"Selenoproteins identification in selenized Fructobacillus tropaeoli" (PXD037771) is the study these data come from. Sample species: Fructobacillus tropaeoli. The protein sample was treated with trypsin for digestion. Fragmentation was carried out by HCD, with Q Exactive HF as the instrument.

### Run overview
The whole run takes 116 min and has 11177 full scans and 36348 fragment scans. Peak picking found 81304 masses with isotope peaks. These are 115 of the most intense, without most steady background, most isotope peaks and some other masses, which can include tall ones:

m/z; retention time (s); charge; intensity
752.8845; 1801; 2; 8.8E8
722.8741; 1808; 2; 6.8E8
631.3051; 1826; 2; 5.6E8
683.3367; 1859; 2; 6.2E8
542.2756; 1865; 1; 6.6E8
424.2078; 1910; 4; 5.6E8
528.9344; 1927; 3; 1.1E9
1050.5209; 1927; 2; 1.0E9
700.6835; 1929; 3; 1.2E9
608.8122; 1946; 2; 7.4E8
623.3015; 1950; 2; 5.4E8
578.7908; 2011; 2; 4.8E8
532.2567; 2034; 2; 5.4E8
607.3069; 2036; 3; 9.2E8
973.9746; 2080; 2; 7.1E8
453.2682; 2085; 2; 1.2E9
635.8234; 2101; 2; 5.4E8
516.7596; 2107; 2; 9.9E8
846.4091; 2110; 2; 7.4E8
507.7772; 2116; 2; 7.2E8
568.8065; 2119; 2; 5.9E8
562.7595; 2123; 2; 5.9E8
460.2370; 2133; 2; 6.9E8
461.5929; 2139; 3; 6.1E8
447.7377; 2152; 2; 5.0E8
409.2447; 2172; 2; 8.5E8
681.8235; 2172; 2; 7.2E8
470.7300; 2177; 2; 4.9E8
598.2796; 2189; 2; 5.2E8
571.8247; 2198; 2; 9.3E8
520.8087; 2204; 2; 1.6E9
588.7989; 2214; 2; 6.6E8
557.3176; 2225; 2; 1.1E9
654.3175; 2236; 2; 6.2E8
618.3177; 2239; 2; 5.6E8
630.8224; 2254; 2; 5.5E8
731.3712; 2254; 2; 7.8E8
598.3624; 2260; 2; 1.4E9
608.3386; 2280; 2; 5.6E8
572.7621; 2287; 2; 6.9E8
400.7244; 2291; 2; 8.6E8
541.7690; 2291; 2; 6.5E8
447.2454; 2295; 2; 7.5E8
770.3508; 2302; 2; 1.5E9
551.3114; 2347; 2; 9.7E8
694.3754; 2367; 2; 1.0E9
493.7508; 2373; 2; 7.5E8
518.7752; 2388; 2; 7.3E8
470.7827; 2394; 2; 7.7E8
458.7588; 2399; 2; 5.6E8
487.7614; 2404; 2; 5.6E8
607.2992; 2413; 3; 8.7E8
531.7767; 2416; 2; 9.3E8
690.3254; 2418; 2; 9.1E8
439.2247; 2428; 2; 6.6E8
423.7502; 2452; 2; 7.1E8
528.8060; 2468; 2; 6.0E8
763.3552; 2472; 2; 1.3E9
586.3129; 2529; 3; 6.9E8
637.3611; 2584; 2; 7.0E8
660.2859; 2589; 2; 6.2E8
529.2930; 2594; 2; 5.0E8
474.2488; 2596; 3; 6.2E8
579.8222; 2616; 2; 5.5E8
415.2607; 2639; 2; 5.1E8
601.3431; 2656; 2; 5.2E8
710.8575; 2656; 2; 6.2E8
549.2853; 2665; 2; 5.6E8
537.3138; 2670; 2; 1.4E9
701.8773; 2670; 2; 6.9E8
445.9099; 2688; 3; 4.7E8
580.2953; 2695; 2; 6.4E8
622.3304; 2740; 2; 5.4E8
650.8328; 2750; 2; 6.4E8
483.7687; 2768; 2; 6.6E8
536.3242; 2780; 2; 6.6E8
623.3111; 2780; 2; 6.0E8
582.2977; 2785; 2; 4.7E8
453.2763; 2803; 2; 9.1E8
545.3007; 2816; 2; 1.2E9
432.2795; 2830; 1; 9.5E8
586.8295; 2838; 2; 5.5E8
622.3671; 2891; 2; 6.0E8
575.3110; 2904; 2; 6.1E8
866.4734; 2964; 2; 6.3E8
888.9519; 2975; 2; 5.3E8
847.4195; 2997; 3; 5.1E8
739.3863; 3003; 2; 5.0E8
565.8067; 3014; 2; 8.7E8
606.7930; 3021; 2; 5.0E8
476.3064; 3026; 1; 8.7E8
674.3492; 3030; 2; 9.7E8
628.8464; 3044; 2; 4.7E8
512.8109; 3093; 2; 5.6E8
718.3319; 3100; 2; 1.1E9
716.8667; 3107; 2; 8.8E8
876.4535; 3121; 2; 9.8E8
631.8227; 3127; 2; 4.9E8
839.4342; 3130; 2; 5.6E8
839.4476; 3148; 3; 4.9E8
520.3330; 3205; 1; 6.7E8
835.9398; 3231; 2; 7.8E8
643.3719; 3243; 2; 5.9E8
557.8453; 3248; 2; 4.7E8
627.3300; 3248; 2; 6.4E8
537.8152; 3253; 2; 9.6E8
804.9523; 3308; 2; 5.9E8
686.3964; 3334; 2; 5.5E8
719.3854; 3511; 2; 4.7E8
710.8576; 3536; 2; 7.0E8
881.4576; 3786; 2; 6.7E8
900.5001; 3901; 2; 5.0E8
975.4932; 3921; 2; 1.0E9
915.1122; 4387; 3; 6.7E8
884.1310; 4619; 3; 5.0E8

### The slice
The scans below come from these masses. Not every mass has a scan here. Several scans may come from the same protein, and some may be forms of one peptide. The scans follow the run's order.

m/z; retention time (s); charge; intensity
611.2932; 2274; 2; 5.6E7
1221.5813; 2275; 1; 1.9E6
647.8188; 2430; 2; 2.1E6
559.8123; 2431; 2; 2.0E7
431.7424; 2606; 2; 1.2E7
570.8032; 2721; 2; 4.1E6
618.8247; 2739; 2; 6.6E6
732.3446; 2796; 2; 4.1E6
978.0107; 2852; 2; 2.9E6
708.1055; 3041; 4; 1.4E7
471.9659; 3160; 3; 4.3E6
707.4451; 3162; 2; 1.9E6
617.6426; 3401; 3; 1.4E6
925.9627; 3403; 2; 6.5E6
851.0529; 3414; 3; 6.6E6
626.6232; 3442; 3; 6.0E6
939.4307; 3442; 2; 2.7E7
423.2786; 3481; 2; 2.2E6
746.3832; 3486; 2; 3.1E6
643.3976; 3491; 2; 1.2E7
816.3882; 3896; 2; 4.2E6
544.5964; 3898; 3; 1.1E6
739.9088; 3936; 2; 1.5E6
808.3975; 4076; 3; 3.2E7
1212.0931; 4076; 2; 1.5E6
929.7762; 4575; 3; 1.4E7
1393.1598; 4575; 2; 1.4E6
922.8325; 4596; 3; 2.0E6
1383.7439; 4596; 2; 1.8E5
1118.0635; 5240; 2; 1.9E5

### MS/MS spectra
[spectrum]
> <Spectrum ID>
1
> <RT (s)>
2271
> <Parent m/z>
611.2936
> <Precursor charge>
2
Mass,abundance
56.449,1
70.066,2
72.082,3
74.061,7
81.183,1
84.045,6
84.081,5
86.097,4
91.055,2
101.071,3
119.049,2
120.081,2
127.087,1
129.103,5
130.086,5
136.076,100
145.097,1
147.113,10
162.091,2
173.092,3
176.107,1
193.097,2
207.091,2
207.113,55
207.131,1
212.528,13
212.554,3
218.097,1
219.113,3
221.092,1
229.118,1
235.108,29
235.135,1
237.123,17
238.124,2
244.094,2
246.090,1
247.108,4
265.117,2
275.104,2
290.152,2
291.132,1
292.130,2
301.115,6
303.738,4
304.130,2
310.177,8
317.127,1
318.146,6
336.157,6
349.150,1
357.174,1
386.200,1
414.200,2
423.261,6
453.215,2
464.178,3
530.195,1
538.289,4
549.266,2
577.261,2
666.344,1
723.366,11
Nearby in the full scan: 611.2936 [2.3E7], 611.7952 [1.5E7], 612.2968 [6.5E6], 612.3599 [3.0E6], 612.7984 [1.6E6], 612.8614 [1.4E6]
Interpreted peaks: y(1)+ (147.11); y(2)+ (310.18); y(3)+ (423.26); y(4)+ (538.29); y(5)+ (666.34); y(6)+ (723.37); b(2)+ (235.11); b(3)+ (336.16); y(1)-H2O+ (129.10); y(1)-NH3+ (130.09); b(3)-H2O+ (318.15); a(2)+ (207.11); int AT-CO (145.10); int AT (173.09); int YG-CO (193.10); int YG (221.09); int DL (229.12); int TY-CO (237.12); int QD (244.09); int TY-H2O (247.11); int TY (265.12); int GQD (301.12); int YGQ (349.15); int GQDL (414.20); int YGQD (464.18); Imm-T (74.06); Imm-Q-NH3 (84.05); Imm-K-NH3 (84.08); Imm-L/I (86.10); Imm-Q (101.07); Imm-Y (136.08)
Candidate sequences: {"YATYGQDLYK": 0.99}
From: Proline--tRNA ligase (proS, A0ABM9MRV8)

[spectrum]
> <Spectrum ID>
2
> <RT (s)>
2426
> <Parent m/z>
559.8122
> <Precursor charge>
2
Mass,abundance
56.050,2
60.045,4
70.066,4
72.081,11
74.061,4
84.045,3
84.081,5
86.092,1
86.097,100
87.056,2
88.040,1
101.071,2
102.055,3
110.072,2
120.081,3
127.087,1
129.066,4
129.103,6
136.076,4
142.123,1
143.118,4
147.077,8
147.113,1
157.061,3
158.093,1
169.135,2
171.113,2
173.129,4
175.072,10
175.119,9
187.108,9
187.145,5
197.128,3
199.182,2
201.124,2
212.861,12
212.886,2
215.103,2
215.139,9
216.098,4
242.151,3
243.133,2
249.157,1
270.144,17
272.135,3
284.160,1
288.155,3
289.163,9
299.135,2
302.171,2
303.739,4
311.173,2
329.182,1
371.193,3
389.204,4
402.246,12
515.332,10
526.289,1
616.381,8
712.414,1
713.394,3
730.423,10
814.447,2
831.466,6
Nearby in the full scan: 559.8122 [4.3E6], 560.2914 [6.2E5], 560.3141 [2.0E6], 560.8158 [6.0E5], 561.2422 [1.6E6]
Interpreted peaks: y(1)+ (175.12); y(2)+ (289.16); y(3)+ (402.25); y(4)+ (515.33); y(5)+ (616.38); y(6)+ (730.42); y(7)+ (831.47); b(2)+ (175.07); b(3)+ (288.16); b(4)+ (389.20); y(1)-NH3+ (158.09); y(2)-NH3+ (272.14); y(6)-H2O+ (712.41); y(6)-NH3+ (713.39); y(7)-NH3+ (814.45); b(2)-H2O+ (157.06); b(3)-H2O+ (270.14); b(4)-H2O+ (371.19); a(1)+ (60.05); a(2)+ (147.08); int SL-CO (173.13); int LT-CO (187.15); int LT-H2O (197.13); int SL (201.12); int LT (215.14); int TN (216.10); int SLT-H2O (284.16); int SLT (302.17); int LTN-H2O (311.17); int LTN (329.18); Imm-T (74.06); Imm-L/I (86.10); Imm-N (87.06)
Candidate sequences: {"SSLTNTLINR": 0.99}
From: Probable GTP-binding protein EngB (engB, A0ABN9YQ05)

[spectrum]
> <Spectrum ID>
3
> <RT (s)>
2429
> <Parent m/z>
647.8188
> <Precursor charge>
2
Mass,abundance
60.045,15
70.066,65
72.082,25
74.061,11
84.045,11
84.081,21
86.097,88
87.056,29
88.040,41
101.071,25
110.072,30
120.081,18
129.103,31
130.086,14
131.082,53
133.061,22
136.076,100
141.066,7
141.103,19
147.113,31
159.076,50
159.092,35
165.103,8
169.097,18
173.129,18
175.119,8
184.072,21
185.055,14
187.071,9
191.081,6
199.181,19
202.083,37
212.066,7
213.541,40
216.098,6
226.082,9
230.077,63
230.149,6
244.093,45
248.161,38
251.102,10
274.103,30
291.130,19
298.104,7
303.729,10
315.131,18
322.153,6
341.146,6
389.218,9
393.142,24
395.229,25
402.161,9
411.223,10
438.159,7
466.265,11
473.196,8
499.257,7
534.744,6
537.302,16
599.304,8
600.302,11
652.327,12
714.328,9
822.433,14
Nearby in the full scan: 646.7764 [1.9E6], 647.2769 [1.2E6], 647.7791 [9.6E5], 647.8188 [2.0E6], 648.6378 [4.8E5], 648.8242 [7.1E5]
Interpreted peaks: y(1)+ (147.11); y(2)+ (248.16); y(3)+ (395.23); y(4)+ (466.27); y(5)+ (537.30); y(6)+ (652.33); y(8)+ (822.43); b(2)+ (159.08); b(3)+ (274.10); b(4)+ (402.16); b(5)+ (473.20); y(1)-H2O+ (129.10); y(1)-NH3+ (130.09); y(2)-H2O+ (230.15); b(2)-H2O+ (141.07); a(1)+ (60.05); a(2)+ (131.08); int ADQ (315.13); Imm-T (74.06); Imm-Q-NH3 (84.05); Imm-K-NH3 (84.08); Imm-L/I (86.10); Imm-D (88.04); Imm-Q (101.07); Imm-F (120.08)
Candidate sequences: {"SADQAGLDAAFTK": 0.99}
From: Proline--tRNA ligase (proS, A0ABM9MRV8)

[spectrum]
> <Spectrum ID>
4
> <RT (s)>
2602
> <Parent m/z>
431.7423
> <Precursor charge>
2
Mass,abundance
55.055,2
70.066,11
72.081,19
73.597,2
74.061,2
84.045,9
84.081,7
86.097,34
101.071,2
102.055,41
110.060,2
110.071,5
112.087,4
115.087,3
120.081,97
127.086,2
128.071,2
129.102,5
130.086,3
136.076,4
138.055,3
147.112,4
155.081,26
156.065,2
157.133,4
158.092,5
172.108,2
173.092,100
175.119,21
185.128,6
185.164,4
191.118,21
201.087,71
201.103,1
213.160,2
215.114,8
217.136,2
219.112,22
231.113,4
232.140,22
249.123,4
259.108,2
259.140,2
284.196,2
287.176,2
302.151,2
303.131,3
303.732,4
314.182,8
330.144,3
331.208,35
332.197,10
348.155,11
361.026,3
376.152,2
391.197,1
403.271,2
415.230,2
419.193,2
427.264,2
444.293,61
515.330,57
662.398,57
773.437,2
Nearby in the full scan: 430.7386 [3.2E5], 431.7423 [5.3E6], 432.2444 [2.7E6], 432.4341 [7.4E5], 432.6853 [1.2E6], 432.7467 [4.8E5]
Interpreted peaks: y(1)+ (175.12); y(2)+ (232.14); y(3)+ (331.21); y(4)+ (444.29); y(5)+ (515.33); y(6)+ (662.40); b(2)+ (201.09); b(3)+ (348.16); b(4)+ (419.19); y(1)-NH3+ (158.09); y(2)-NH3+ (215.11); y(3)-NH3+ (314.18); y(4)-NH3+ (427.26); y(7)-H2O+ (773.44); b(3)-H2O+ (330.14); a(2)+ (173.09); a(4)+ (391.20); int AL-CO (157.13); int AL (185.13); int LV-CO (185.16); int FA-CO (191.12); int LV (213.16); int FA (219.11); int ALV (284.20); int FAL (332.20); Imm-V (72.08); Imm-E-H2O (84.05); Imm-L/I (86.10); Imm-E (102.06); Imm-R-NH3 (112.09); Imm-F (120.08)
Candidate sequences: {"AEFALVGR": 0.99}
From: Probable GTP-binding protein EngB (engB, A0ABN9YQ05)

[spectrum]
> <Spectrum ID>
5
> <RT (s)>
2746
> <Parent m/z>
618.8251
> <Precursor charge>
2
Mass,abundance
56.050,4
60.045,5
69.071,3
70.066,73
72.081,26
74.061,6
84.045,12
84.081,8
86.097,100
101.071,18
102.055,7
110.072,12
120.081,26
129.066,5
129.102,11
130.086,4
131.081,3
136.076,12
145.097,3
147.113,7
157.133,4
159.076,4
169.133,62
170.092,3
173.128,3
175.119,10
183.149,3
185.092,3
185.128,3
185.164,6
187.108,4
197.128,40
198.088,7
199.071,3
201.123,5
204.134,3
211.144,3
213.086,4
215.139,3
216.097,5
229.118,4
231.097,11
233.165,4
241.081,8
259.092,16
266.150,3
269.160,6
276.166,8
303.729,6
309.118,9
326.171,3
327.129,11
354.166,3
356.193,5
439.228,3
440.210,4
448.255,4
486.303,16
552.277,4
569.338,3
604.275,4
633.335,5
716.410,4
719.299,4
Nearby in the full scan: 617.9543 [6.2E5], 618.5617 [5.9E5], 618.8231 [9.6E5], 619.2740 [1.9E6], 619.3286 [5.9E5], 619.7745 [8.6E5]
Interpreted peaks: y(1)+ (175.12); y(4)+ (486.30); y(5)+ (633.34); b(2)+ (216.10); y(5)-CH4SO+ (569.34); y(6)-CH4SO+ (716.41); b(2)-H2O+ (198.09); b(2)-NH3+ (199.07); b(3)-NH3+ (327.13); b(4)-H2O+ (439.23); b(4)-NH3+ (440.21); a(1)+ (101.07); int TL-H2O (197.13); int TL (215.14); Imm-S (60.05); Imm-P (70.07); Imm-T (74.06); Imm-Q-NH3 (84.05); Imm-L/I (86.10); Imm-F (120.08)
Candidate sequences: {"QSQLFM[+15.9949]PTLR": 0.90}
From: Proline--tRNA ligase (proS, A0ABM9MRV8)

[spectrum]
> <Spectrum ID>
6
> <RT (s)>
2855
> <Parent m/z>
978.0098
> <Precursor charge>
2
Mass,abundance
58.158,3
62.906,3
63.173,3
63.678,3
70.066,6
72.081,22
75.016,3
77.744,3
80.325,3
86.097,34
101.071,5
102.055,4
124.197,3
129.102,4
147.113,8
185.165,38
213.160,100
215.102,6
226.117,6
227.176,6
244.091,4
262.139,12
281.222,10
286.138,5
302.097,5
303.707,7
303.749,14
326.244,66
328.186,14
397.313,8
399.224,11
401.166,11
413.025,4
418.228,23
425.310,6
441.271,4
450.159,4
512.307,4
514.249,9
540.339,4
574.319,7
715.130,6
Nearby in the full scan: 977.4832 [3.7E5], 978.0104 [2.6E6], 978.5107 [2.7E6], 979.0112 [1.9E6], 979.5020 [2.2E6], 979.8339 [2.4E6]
Interpreted peaks: y(1)+ (147.11); y(2)+ (262.14); y(4)+ (418.23); y(6)+ (574.32); b(2)+ (213.16); b(3)+ (326.24); b(4)+ (425.31); b(5)+ (540.34); y(1)-H2O+ (129.10); a(2)+ (185.17); int VD (215.10); int PQ (226.12); int LL (227.18); int VDA (286.14); int DAD (302.10); int LVD (328.19); int LVDA (399.22); int VDAD (401.17); int LLVD (441.27); Imm-P (70.07); Imm-V (72.08); Imm-L/I (86.10); Imm-Q (101.07)
Candidate sequences: {"VLLVDADPQGNATSGVGVDK": 0.90}
From: Sporulation initiation inhibitor protein Soj (FTRO_0120080, A0A3F3H5M8)

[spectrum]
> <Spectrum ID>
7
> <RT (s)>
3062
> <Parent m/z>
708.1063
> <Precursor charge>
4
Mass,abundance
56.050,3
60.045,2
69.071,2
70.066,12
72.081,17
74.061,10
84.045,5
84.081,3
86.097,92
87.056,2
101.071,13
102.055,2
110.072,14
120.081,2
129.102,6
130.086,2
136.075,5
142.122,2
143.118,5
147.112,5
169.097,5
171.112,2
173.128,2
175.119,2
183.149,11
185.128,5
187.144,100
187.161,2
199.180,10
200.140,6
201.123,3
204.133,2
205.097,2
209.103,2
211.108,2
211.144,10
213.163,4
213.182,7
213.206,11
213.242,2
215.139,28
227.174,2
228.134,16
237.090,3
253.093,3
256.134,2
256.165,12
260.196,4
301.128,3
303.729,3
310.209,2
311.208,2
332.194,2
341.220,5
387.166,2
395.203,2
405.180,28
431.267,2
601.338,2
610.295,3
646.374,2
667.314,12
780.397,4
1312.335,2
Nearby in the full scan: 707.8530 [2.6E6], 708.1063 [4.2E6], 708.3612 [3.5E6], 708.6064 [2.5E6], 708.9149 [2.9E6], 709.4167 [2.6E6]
Interpreted peaks: nothing assigned
Candidate sequences: unassigned

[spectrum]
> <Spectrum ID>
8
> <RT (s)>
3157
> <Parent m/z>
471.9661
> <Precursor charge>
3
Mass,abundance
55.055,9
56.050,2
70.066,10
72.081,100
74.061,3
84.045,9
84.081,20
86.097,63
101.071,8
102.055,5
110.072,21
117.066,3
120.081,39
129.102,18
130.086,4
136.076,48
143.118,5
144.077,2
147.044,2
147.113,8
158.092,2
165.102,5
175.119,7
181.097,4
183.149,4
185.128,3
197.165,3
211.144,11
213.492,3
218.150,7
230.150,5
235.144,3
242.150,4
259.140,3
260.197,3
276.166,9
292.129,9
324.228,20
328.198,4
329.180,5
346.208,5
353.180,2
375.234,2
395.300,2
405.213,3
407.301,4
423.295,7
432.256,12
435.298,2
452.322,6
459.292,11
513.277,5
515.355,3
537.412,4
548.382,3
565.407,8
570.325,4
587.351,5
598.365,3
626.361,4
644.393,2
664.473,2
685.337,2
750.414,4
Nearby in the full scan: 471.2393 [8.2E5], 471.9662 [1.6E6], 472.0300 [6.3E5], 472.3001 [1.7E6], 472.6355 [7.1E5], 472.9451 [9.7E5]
Interpreted peaks: y(1)+ (147.11); y(1)++ (74.06); y(2)+ (218.15); y(3)+ (346.21); y(4)+ (459.29); y(4)++ (230.15); y(5)+ (587.35); y(6)+ (750.41); b(4)+ (452.32); b(5)+ (565.41); b(6)+ (664.47); y(1)-H2O+ (129.10); y(1)-NH3+ (130.09); y(3)-H2O+ (328.20); y(3)-NH3+ (329.18); y(5)-NH3+ (570.33); b(4)-NH3+ (435.30); b(5)-NH3+ (548.38); b(6)-NH3++ (324.23); a(5)+ (537.41); int LP-CO (183.15); int LP (211.14); int QI (242.15); int YQ (292.13); int YQI (405.21); int PLLV (423.30); Imm-P (70.07); Imm-V (72.08); Imm-Q-NH3 (84.05); Imm-K-NH3 (84.08); Imm-L/I (86.10); Imm-Q (101.07); Imm-Y (136.08)
Candidate sequences: {"KLPLLVYQIQAK": 0.99}
From: Proline--tRNA ligase (proS, A0ABM9MRV8)
Another precursor seems to contribute: ERVQLFEGVVIK, charge 3, m/z 472.95; its peaks: y(2)+ (260.20); b(4)+ (513.28); y(5)+ (515.36); b(5)+ (626.36); y(6)+ (644.39)

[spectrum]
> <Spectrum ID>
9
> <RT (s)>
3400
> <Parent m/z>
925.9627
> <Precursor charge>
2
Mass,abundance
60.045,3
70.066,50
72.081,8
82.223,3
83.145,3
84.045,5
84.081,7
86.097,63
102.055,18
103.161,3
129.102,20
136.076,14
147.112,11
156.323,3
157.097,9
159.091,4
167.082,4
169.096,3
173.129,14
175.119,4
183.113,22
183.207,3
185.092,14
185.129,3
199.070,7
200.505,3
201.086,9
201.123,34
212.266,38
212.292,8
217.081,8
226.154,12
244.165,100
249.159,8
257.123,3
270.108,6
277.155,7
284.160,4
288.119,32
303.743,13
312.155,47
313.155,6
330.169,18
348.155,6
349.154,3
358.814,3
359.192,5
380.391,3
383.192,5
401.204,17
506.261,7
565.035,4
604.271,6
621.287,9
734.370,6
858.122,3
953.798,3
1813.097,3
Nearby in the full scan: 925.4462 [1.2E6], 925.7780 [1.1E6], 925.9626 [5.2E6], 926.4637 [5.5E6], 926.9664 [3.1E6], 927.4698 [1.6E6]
Interpreted peaks: y(1)+ (147.11); y(2)+ (244.17); y(3)+ (359.19); y(4)+ (506.26); y(5)+ (621.29); y(6)+ (734.37); b(2)+ (201.12); b(3)+ (330.17); b(4)+ (401.20); y(1)-H2O+ (129.10); y(2)-H2O+ (226.15); b(2)-H2O+ (183.11); b(3)-H2O+ (312.16); b(4)-H2O+ (383.19); a(2)+ (173.13); int PS-CO (157.10); int PS-H2O (167.08); int AP (169.10); int PS (185.09); int AI (185.13); int SE-H2O (199.07); int EA (201.09); int SE (217.08); int GQA (257.12); int SEA-H2O (270.11); int SEA (288.12); int PSY (348.16); int PSYGQA (604.27); Imm-S (60.05); Imm-P (70.07); Imm-E-H2O (84.05); Imm-K-NH3 (84.08); Imm-L/I (86.10); Imm-E (102.06); Imm-Y (136.08)
Candidate sequences: {"LSEAPSYGQAIIDFDPK": 0.99}
From: Sporulation initiation inhibitor protein Soj (FTRO_0120080, A0A3F3H5M8)

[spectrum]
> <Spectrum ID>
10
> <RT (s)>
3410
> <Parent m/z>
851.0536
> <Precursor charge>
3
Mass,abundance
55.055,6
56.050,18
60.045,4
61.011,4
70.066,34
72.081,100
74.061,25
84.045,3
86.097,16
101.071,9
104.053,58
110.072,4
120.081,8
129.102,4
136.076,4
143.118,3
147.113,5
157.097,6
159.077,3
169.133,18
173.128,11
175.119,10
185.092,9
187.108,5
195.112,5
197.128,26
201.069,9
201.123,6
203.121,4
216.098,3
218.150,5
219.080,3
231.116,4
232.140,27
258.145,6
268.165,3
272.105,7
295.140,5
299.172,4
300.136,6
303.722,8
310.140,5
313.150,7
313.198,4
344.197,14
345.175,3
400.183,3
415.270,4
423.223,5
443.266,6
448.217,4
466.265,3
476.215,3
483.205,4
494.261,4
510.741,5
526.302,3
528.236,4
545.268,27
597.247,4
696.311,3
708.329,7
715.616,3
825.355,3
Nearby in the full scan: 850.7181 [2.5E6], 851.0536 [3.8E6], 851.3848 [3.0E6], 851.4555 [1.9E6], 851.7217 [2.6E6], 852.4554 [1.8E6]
Interpreted peaks: y(1)+ (175.12); y(2)+ (232.14); y(4)+ (448.22); y(5)+ (545.27); y(6)+ (708.33); y(9)++ (510.74); b(4)+ (483.21); b(5)+ (597.25); b(6)+ (696.31); b(7)+ (825.36); b(9)++ (528.24); y(4)-NH3++ (216.10); a(2)+ (219.08); int SP-CO (157.10); int SA (159.08); int SP (185.09); int VS (187.11); int MV-CO (203.12); int MV (231.12); int SAV (258.15); int PSQ-H2O (295.14); int PSQ (313.15); int SAVS (345.18); int SPSQ (400.18); int PSQY (476.22); Imm-S (60.05); Imm-P (70.07); Imm-V (72.08); Imm-T (74.06); Imm-E-H2O (84.05); Imm-Q (101.07); Imm-M (104.05); Imm-H (110.07); Imm-Y (136.08)
Candidate sequences: {"MDVHNVEMVMSAVSPSQYPTDGR as its M+1 isotope": 0.99}
From: Probable GTP-binding protein EngB (engB, A0ABN9YQ05)

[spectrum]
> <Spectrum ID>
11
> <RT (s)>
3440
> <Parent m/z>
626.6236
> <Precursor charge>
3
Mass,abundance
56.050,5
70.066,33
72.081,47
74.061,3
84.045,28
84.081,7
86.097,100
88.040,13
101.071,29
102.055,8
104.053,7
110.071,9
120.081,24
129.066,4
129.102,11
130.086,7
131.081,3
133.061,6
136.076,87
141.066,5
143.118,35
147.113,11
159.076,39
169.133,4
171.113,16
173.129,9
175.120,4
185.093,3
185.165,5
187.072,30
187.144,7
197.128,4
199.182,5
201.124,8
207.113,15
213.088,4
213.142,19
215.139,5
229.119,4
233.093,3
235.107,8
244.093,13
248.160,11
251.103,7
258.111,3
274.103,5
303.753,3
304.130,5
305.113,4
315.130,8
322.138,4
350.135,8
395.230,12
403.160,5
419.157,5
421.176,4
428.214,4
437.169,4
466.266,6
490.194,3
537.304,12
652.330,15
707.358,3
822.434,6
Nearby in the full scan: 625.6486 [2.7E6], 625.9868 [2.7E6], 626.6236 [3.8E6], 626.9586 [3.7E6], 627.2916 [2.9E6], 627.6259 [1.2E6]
Relative to scan 3, the neutral mass is about 583.23 Da heavier. Shared peaks include scan 3's y(1)+, y(2)+, y(3)+, y(4)+, y(5)+, y(6)+ and y(8)+.
Interpreted peaks: y(1)+ (147.11); y(1)++ (74.06); y(2)+ (248.16); y(3)+ (395.23); y(4)+ (466.27); y(5)+ (537.30); y(6)+ (652.33); y(8)+ (822.43); b(2)+ (187.07); b(3)+ (350.14); b(4)+ (437.17); y(1)-H2O+ (129.10); y(1)-NH3+ (130.09); b(4)-H2O+ (419.16); a(1)+ (88.04); a(2)+ (159.08); a(3)+ (322.14); int AG (129.07); int GL-CO (143.12); int GL (171.11); int LD-CO (201.12); int AY-CO (207.11); int LD (229.12); int YS-H2O (233.09); int AY (235.11); int DQ (244.09); int YS (251.10); int SAD (274.10); int ADQ (315.13); Imm-Q-NH3 (84.05); Imm-K-NH3 (84.08); Imm-L/I (86.10); Imm-Q (101.07); Imm-F (120.08); Imm-Y (136.08)
Candidate sequences: {"DAYSFSADQAGLDAAFTK": 0.99}
From: Proline--tRNA ligase (proS, A0ABM9MRV8)

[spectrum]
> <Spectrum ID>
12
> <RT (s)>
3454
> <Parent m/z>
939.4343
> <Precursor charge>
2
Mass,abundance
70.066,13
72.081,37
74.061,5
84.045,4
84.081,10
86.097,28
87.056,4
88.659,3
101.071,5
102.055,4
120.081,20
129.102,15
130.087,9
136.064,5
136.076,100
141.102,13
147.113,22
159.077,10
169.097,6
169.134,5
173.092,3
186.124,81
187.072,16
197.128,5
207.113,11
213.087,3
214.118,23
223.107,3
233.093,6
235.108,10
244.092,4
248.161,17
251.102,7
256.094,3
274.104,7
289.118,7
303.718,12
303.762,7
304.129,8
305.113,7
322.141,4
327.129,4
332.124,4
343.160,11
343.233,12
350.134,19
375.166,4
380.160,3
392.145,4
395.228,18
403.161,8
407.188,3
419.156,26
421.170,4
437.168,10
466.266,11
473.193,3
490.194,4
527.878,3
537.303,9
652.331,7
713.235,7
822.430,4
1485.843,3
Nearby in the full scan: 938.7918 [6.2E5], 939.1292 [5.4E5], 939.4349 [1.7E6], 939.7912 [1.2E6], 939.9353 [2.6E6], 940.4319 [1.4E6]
Same neutral mass as scan 11, at another charge and at about the same time. Shared peaks include that scan's b(4)+, y(1)+, y(2)+, y(3)+, y(4)+, y(5)+, y(6)+ and y(8)+.
Interpreted peaks: y(1)+ (147.11); y(2)+ (248.16); y(3)+ (395.23); y(4)+ (466.27); y(5)+ (537.30); y(6)+ (652.33); y(8)+ (822.43); b(2)+ (187.07); b(3)+ (350.13); b(4)+ (437.17); y(1)-H2O+ (129.10); y(1)-NH3+ (130.09); b(3)-H2O+ (332.12); b(4)-H2O+ (419.16); a(2)+ (159.08); a(3)+ (322.14); int AY-CO (207.11); int YS-CO (223.11); int YS-H2O (233.09); int AY (235.11); int DQ (244.09); int YS (251.10); int SAD-H2O (256.09); int SAD (274.10); int FSAD (421.17); Imm-T (74.06); Imm-Q-NH3 (84.05); Imm-K-NH3 (84.08); Imm-L/I (86.10); Imm-Q (101.07); Imm-F (120.08); Imm-Y (136.08)
Candidate sequences: {"DAYSFSADQAGLDAAFTK": 0.99}
From: Proline--tRNA ligase (proS, A0ABM9MRV8)

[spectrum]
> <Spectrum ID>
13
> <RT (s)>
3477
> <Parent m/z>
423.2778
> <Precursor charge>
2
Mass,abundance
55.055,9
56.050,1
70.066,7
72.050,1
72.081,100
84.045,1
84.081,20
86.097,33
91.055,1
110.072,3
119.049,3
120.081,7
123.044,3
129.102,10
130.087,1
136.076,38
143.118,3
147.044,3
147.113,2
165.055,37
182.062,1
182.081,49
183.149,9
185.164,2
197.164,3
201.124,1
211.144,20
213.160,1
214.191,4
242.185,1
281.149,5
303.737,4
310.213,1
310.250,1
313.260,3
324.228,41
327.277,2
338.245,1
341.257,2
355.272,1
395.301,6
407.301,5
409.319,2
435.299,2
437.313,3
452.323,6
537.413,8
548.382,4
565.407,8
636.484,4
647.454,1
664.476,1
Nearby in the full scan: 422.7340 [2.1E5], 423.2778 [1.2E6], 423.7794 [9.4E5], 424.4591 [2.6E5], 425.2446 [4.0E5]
Relative to scan 8, this peptide measures about 568.34 Da lighter. Recurring here: that scan's b(4)+, b(5)+ and b(6)+. Shifted by that mass: that scan's y(6)+ to 182.08 (y(1)+ here).
Interpreted peaks: y(1)+ (182.08); y(2)+ (281.15); b(2)+ (242.19); b(4)+ (452.32); b(5)+ (565.41); b(6)+ (664.48); b(4)-NH3+ (435.30); b(5)-NH3+ (548.38); b(6)-NH3+ (647.45); b(6)-NH3++ (324.23); a(2)+ (214.19); a(5)+ (537.41); a(6)+ (636.48); int LP-CO (183.15); int LV-CO (185.16); int LP (211.14); int LV (213.16); int LPLL (437.31); Imm-P (70.07); Imm-V (72.08); Imm-K-NH3 (84.08); Imm-L/I (86.10); Imm-Y (136.08)
Candidate sequences: {"KLPLLVY": 0.90}
From: Proline--tRNA ligase (proS, A0ABM9MRV8)

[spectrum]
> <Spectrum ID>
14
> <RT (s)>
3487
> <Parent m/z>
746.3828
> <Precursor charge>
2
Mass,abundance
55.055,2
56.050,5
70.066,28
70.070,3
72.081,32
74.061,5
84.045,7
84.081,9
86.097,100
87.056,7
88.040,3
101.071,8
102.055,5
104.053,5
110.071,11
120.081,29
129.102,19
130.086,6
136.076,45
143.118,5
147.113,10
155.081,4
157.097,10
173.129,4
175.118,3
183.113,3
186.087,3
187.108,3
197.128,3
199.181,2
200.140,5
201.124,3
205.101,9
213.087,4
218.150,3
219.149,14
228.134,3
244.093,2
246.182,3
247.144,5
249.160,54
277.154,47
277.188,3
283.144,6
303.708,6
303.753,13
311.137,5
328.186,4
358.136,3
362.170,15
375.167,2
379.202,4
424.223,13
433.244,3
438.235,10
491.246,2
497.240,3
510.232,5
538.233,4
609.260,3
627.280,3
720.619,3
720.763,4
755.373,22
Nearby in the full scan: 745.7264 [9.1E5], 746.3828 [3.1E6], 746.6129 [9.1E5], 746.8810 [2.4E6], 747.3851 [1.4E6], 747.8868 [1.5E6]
Interpreted peaks: y(1)+ (147.11); y(2)+ (218.15); y(4)+ (438.24); y(7)+ (755.37); b(2)+ (277.15); b(3)+ (424.22); y(1)-H2O+ (129.10); y(1)-NH3+ (130.09); y(2)-H2O+ (200.14); y(2)-NH3+ (201.12); a(2)+ (249.16); int PG (155.08); int VP (197.13); int FV-CO (219.15); int FV (247.14); int YF-CO (283.14); int YF (311.14); int FVD (362.17); int PGYG (375.17); int PGYGY (538.23); Imm-P (70.07); Imm-V (72.08); Imm-K-NH3 (84.08); Imm-L/I (86.10); Imm-D (88.04); Imm-F (120.08); Imm-Y (136.08)
Candidate sequences: {"LYFVDVPGYGYAK": 0.99}
From: Probable GTP-binding protein EngB (engB, A0ABN9YQ05)

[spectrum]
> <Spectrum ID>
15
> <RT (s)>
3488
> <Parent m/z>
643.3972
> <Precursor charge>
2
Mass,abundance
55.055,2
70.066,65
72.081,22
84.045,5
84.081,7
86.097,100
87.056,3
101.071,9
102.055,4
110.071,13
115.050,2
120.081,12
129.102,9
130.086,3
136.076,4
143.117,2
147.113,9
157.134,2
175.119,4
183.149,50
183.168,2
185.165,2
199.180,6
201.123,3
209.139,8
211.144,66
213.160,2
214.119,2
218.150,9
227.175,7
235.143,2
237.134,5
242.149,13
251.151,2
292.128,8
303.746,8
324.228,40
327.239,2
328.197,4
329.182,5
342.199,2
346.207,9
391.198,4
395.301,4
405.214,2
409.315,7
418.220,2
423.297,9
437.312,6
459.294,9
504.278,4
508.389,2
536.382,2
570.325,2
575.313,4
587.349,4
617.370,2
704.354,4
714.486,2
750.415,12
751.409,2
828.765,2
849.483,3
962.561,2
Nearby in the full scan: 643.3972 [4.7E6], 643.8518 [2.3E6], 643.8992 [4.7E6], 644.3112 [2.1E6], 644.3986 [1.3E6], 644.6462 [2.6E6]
Against scan 8, the neutral mass is about 128.10 Da lighter. The peaks in common include that scan's y(1)+, y(2)+, y(3)+, y(4)+, y(5)+ and y(6)+. Shifted by that mass: that scan's b(4)+ to 324.23 (b(3)+ here), b(5)+ to 437.31 (b(4)+ here), b(6)+ to 536.38 (b(5)+ here).
Interpreted peaks: y(1)+ (147.11); y(2)+ (218.15); y(3)+ (346.21); y(4)+ (459.29); y(5)+ (587.35); y(6)+ (750.42); y(7)+ (849.48); y(8)+ (962.56); b(2)+ (211.14); b(3)+ (324.23); b(4)+ (437.31); b(5)+ (536.38); y(1)-H2O+ (129.10); y(1)-NH3+ (130.09); y(2)-NH3+ (201.12); y(3)-H2O+ (328.20); y(3)-NH3+ (329.18); y(5)-NH3+ (570.33); a(2)+ (183.15); a(4)+ (409.32); a(5)+ (508.39); int LV-CO (185.17); int LL-CO (199.18); int LV (213.16); int LL (227.18); int QI (242.15); int YQ (292.13); int VYQ (391.20); int YQI (405.21); int PLLV (423.30); int LVYQ (504.28); Imm-P (70.07); Imm-V (72.08); Imm-Q-NH3 (84.05); Imm-K-NH3 (84.08); Imm-L/I (86.10); Imm-Q (101.07); Imm-Y (136.08)
Candidate sequences: {"LPLLVYQIQAK": 0.99}
From: Proline--tRNA ligase (proS, A0ABM9MRV8)

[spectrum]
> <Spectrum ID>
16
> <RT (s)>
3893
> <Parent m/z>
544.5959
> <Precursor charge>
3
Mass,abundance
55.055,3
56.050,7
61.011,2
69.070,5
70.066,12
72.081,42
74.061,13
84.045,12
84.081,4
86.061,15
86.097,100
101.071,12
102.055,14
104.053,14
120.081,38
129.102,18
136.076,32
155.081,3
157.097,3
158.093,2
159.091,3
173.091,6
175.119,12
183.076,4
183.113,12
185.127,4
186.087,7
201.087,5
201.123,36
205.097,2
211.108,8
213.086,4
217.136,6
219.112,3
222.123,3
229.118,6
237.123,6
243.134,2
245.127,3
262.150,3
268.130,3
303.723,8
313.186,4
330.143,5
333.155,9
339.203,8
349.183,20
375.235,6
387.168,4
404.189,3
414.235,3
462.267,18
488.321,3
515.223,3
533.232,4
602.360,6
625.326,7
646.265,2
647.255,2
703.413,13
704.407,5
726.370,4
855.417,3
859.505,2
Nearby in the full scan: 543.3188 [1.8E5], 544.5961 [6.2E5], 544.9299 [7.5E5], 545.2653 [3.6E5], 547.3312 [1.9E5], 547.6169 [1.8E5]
Interpreted peaks: y(1)+ (175.12); y(2)+ (262.15); y(3)+ (349.18); y(4)+ (462.27); y(5)+ (625.33); y(6)+ (726.37); y(7)+ (855.42); b(2)+ (201.09); b(5)+ (533.23); y(1)-NH3+ (158.09); y(2)-NH3+ (245.13); b(2)-H2O+ (183.08); b(3)-H2O+ (330.14); b(4)-H2O+ (387.17); b(5)-H2O+ (515.22); b(6)-H2O+ (646.27); b(6)-NH3+ (647.26); a(1)+ (102.06); a(2)+ (173.09); int IS-H2O (183.11); int GQ (186.09); int IS (201.12); int FG (205.10); int AF (219.11); int IE (243.13); int FGQ (333.16); int AFGQ (404.19); Imm-T (74.06); Imm-E-H2O (84.05); Imm-L/I (86.10); Imm-Q (101.07); Imm-M (104.05); Imm-F (120.08); Imm-Y (136.08)
Candidate sequences: {"EAFGQMIETYISSR": 0.99}
From: Probable GTP-binding protein EngB (engB, A0ABN9YQ05)

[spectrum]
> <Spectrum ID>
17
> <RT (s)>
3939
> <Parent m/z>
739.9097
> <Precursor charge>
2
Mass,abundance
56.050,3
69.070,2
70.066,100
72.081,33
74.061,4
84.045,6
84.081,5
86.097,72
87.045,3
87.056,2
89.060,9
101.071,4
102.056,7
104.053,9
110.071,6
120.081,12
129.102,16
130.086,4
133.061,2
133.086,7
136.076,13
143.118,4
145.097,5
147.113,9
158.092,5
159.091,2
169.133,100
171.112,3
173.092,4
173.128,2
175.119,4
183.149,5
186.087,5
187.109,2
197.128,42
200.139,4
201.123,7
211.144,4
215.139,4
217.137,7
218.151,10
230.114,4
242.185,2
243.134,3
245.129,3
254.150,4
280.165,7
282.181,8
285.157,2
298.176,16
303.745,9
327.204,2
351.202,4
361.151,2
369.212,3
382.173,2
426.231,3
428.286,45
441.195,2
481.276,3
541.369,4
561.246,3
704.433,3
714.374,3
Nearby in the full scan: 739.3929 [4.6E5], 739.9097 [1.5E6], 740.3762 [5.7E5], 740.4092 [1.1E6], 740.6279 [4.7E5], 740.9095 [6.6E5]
Interpreted peaks: y(1)+ (147.11); y(2)+ (218.15); y(4)+ (428.29); y(5)+ (541.37); y(6)+ (704.43); b(2)+ (197.13); b(3)+ (298.18); b(4)+ (369.21); b(5)+ (426.23); y(1)-H2O+ (129.10); y(1)-NH3+ (130.09); y(2)-H2O+ (200.14); y(2)-NH3+ (201.12); b(3)-H2O+ (280.17); b(4)-H2O+ (351.20); a(2)+ (169.13); int TA-CO (145.10); int TA (173.09); int LP-CO (183.15); int LP (211.14); int TAG (230.11); int PLA (282.18); int TAGM (361.15); int FAY (382.17); Imm-P (70.07); Imm-V (72.08); Imm-T (74.06); Imm-K-NH3 (84.08); Imm-L/I (86.10); Imm-M (104.05); Imm-F (120.08); Imm-Y (136.08)
Candidate sequences: {"PVTAGMFAYLPLAK": 0.99}
From: Proline--tRNA ligase (proS, A0ABM9MRV8)

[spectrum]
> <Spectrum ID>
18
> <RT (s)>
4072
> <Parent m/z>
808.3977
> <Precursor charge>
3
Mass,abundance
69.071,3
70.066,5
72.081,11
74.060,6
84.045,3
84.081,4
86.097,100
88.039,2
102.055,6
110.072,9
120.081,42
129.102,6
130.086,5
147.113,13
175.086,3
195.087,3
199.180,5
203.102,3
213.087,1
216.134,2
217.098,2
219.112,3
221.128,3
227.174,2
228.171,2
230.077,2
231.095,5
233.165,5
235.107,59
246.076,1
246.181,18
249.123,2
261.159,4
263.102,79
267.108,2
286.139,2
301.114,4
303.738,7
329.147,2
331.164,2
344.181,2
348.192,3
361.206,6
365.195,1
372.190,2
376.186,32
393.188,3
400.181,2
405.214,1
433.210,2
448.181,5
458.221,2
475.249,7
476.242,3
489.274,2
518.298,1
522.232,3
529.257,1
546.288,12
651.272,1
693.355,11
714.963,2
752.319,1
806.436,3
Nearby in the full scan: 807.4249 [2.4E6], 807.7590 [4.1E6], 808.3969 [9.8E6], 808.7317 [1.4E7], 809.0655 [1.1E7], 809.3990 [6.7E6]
Interpreted peaks: y(1)+ (147.11); y(1)++ (74.06); y(2)+ (246.18); y(3)+ (361.21); y(4)+ (475.25); y(6)+ (693.36); y(7)+ (806.44); b(2)+ (263.10); b(3)+ (376.19); b(4)+ (489.27); b(5)+ (546.29); y(1)-H2O+ (129.10); y(1)-NH3+ (130.09); y(2)-H2O+ (228.17); y(3)-NH3+ (344.18); y(4)-NH3+ (458.22); y(5)-NH3+ (529.26); a(1)+ (88.04); a(2)+ (235.11); a(3)+ (348.19); a(5)+ (518.30); int IL-CO (199.18); int FA (219.11); int TF-CO (221.13); int IL (227.17); int ND (230.08); int FI-CO (233.17); int TF (249.12); int FI (261.16); int HE (267.11); int AND (301.11); int NDV (329.15); int GPTH (393.19); int ANDV (400.18); int FAND (448.18); Imm-P (70.07); Imm-V (72.08); Imm-E-H2O (84.05); Imm-K-NH3 (84.08); Imm-L/I (86.10); Imm-E (102.06); Imm-H (110.07); Imm-F (120.08)
Candidate sequences: {"DFILGPTHEETFTELFANDVK": 0.99}
From: Proline--tRNA ligase (proS, A0ABM9MRV8)

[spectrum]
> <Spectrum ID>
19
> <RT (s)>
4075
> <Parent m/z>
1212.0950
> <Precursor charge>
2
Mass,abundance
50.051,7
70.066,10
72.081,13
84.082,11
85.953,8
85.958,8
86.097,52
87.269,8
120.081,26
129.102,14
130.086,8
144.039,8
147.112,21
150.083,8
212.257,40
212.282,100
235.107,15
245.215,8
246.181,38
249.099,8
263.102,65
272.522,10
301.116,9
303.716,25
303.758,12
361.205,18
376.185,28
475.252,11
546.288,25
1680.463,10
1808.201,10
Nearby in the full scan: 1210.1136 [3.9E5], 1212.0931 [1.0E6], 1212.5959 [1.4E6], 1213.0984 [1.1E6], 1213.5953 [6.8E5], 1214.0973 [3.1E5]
The same neutral mass as scan 18, in a different charge state and at about the same time. The peaks in common include that scan's b(2)+, b(3)+, b(5)+, y(1)+, y(2)+, y(3)+ and y(4)+.
Interpreted peaks: y(1)+ (147.11); y(2)+ (246.18); y(3)+ (361.21); y(4)+ (475.25); b(2)+ (263.10); b(3)+ (376.19); b(5)+ (546.29); y(1)-H2O+ (129.10); y(1)-NH3+ (130.09); a(2)+ (235.11); int AND (301.12); Imm-P (70.07); Imm-V (72.08); Imm-K-NH3 (84.08); Imm-L/I (86.10); Imm-F (120.08)
Candidate sequences: {"DFILGPTHEETFTELFANDVK": 0.90}
From: Proline--tRNA ligase (proS, A0ABM9MRV8)

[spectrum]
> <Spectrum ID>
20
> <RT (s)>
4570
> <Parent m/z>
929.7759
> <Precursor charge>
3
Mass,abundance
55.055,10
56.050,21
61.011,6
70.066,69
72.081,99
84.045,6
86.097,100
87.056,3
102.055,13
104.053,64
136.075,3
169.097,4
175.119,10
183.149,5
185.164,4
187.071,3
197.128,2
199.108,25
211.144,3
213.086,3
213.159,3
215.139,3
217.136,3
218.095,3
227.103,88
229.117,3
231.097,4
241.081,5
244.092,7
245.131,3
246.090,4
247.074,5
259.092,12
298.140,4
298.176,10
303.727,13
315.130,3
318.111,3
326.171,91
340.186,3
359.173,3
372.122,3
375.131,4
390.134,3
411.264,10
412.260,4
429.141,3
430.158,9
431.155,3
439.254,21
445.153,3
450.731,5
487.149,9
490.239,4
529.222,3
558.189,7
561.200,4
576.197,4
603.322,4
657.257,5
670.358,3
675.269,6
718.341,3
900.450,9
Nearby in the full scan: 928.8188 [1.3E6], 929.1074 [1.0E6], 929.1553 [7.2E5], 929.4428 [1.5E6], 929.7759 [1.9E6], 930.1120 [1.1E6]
Interpreted peaks: y(1)+ (175.12); y(3)+ (490.24); y(4)+ (603.32); y(7)+ (900.45); y(7)++ (450.73); b(2)+ (259.09); b(3)+ (390.13); b(5)+ (576.20); b(6)+ (675.27); b(2)-H2O+ (241.08); b(3)-H2O+ (372.12); b(4)-H2O+ (487.15); b(5)-H2O+ (558.19); b(6)-H2O+ (657.26); a(1)+ (102.06); a(2)+ (231.10); int PA (169.10); int LP-CO (183.15); int LV-CO (185.16); int DA (187.07); int VP (197.13); int PE-CO (199.11); int LP (211.14); int LV (213.16); int ML-CO (217.14); int PE (227.10); int EV (229.12); int NE (244.09); int ML (245.13); int MD (247.07); int PAE (298.14); int ANE (315.13); int MDA (318.11); int VPE (326.17); int NEM (375.13); int DANE (430.16); int LVPE (439.25); Imm-P (70.07); Imm-V (72.08); Imm-E-H2O (84.05); Imm-L/I (86.10); Imm-N (87.06); Imm-M (104.05)
Candidate sequences: {"EEMDAVDANEMLVPEVLPAELWER as its M+2 isotope": 0.85, "something else": 0.15}
From: Proline--tRNA ligase (proS, A0ABM9MRV8)

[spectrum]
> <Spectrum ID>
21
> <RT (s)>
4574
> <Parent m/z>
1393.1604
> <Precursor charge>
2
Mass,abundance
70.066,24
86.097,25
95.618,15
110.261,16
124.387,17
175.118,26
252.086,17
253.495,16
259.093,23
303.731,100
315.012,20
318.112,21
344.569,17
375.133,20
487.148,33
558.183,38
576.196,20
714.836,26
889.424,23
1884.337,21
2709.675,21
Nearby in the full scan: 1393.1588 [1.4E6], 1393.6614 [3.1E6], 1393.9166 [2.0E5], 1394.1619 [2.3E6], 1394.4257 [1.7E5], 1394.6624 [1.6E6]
Interpreted peaks: y(1)+ (175.12); b(2)+ (259.09); b(5)+ (576.20); b(4)-H2O+ (487.15); b(5)-H2O+ (558.18); int MDA (318.11); int NEM (375.13); Imm-P (70.07); Imm-L/I (86.10)
Candidate sequences: {"EEMDAVDANEMLVPEVLPAELWER": 0.60, "something else": 0.40}
From: Proline--tRNA ligase (proS, A0ABM9MRV8), if the peptide is right

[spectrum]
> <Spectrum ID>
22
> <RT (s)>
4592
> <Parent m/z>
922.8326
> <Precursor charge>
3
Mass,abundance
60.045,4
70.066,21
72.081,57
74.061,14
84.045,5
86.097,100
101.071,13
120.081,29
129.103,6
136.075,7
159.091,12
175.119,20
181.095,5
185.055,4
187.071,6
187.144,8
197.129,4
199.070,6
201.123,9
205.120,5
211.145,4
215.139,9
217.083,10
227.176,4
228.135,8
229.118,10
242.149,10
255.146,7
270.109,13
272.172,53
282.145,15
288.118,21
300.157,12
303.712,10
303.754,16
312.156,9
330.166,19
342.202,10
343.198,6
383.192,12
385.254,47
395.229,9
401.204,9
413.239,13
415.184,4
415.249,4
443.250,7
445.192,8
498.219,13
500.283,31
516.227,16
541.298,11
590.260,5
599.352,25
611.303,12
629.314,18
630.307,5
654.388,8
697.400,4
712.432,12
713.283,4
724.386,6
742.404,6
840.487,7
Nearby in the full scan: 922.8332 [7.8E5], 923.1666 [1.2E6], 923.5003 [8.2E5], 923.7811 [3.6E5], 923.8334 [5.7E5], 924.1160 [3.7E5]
Interpreted peaks: y(1)+ (175.12); y(2)+ (272.17); y(3)+ (385.25); y(4)+ (500.28); y(5)+ (599.35); y(6)+ (712.43); y(7)+ (840.49); b(2)+ (187.07); b(3)+ (288.12); b(4)+ (401.20); b(5)+ (516.23); b(6)+ (629.31); b(7)+ (742.40); y(2)-NH3+ (255.15); b(3)-H2O+ (270.11); b(4)-H2O+ (383.19); b(5)-H2O+ (498.22); b(6)-H2O+ (611.30); b(7)-H2O+ (724.39); int TL-CO (187.14); int TL-H2O (197.13); int DT-H2O (199.07); int LS (201.12); int LP (211.15); int TL (215.14); int DT (217.08); int IL (227.18); int VQ (228.14); int LD (229.12); int IQ (242.15); int PTT-H2O (282.15); int PTT (300.16); int DTL-H2O (312.16); int DTL (330.17); int LDI (342.20); int TIQ (343.20); int LPTT (413.24); int TLDI (443.25); int DTLD (445.19); int PTTIQ (541.30); Imm-S (60.05); Imm-P (70.07); Imm-V (72.08); Imm-T (74.06); Imm-E-H2O (84.05); Imm-L/I (86.10); Imm-Q (101.07)
Candidate sequences: {"ADTLDILPTTIQLSESEVQLVDLPR": 0.99}
From: Sporulation initiation inhibitor protein Soj (FTRO_0120080, A0A3F3H5M8)

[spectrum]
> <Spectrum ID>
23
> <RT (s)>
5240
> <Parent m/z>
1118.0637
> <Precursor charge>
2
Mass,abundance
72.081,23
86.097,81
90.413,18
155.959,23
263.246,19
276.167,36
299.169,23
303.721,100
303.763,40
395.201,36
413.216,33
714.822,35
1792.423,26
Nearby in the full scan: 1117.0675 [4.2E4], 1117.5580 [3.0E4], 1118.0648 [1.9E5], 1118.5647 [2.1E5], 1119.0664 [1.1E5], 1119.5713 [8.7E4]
Interpreted peaks: y(2)+ (276.17); b(3)+ (299.17); b(4)+ (413.22); b(4)-H2O+ (395.20); Imm-L/I (86.10)
Candidate sequences: {"QGLNPDLEMAGILLTMFDTR": 0.60, "something else": 0.40}
From: Sporulation initiation inhibitor protein Soj (FTRO_0120080, A0A3F3H5M8), if the peptide is right

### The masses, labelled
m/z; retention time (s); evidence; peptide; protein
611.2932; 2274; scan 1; YATYGQDLYK; proS
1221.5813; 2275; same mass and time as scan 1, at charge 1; YATYGQDLYK; proS
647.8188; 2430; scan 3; SADQAGLDAAFTK; proS
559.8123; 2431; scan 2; SSLTNTLINR; engB
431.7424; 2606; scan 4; AEFALVGR; engB
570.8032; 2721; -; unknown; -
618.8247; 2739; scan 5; QSQLFM[+15.9949]PTLR; proS
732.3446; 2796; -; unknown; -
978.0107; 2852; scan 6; VLLVDADPQGNATSGVGVDK; Sporulation initiation inhibitor protein Soj (A0A3F3H5M8)
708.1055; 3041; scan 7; unknown; -
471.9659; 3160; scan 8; KLPLLVYQIQAK; proS
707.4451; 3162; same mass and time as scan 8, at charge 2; KLPLLVYQIQAK; proS
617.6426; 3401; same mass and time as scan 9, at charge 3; LSEAPSYGQAIIDFDPK; Sporulation initiation inhibitor protein Soj (A0A3F3H5M8)
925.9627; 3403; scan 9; LSEAPSYGQAIIDFDPK; Sporulation initiation inhibitor protein Soj (A0A3F3H5M8)
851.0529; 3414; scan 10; MDVHNVEMVMSAVSPSQYPTDGR as its M+1 isotope; engB
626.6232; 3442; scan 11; DAYSFSADQAGLDAAFTK; proS
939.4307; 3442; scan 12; DAYSFSADQAGLDAAFTK; proS
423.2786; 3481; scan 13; KLPLLVY; proS
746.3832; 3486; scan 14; LYFVDVPGYGYAK; engB
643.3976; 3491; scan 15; LPLLVYQIQAK; proS
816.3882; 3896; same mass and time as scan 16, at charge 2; EAFGQMIETYISSR; engB
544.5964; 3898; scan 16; EAFGQMIETYISSR; engB
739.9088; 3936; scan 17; PVTAGMFAYLPLAK; proS
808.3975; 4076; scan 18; DFILGPTHEETFTELFANDVK; proS
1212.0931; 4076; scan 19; DFILGPTHEETFTELFANDVK; proS
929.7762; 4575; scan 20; EEMDAVDANEMLVPEVLPAELWER as its M+2 isotope; proS
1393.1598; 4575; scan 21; EEMDAVDANEMLVPEVLPAELWER (uncertain); proS, if the peptide is right
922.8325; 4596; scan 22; ADTLDILPTTIQLSESEVQLVDLPR; Sporulation initiation inhibitor protein Soj (A0A3F3H5M8)
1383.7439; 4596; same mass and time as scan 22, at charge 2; ADTLDILPTTIQLSESEVQLVDLPR; Sporulation initiation inhibitor protein Soj (A0A3F3H5M8)
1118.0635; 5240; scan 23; QGLNPDLEMAGILLTMFDTR (uncertain); Sporulation initiation inhibitor protein Soj (A0A3F3H5M8), if the peptide is right

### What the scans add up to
- Scans 1, 3, 5, 8, 11, 12, 13, 15, 17, 18, 19 and 20: 10 peptides of Proline--tRNA ligase (proS, A0ABM9MRV8). These scans cover residues 3-12, 34-47, 59-82, 86-95, 103-123, 127-138 and 159-176 of its 578 residues. Scan 21 may belong here too.
- Scans 2, 4, 10, 14 and 16: 5 peptides of Probable GTP-binding protein EngB (engB, A0ABN9YQ05). These scans cover residues 1-31, 37-46, 71-83 and 90-103 of its 194 residues.
- Scans 6, 9 and 22: 3 peptides of Sporulation initiation inhibitor protein Soj (FTRO_0120080, A0A3F3H5M8). These scans cover residues 34-53, 77-101 and 217-233 of its 252 residues. Scan 23 may belong here too.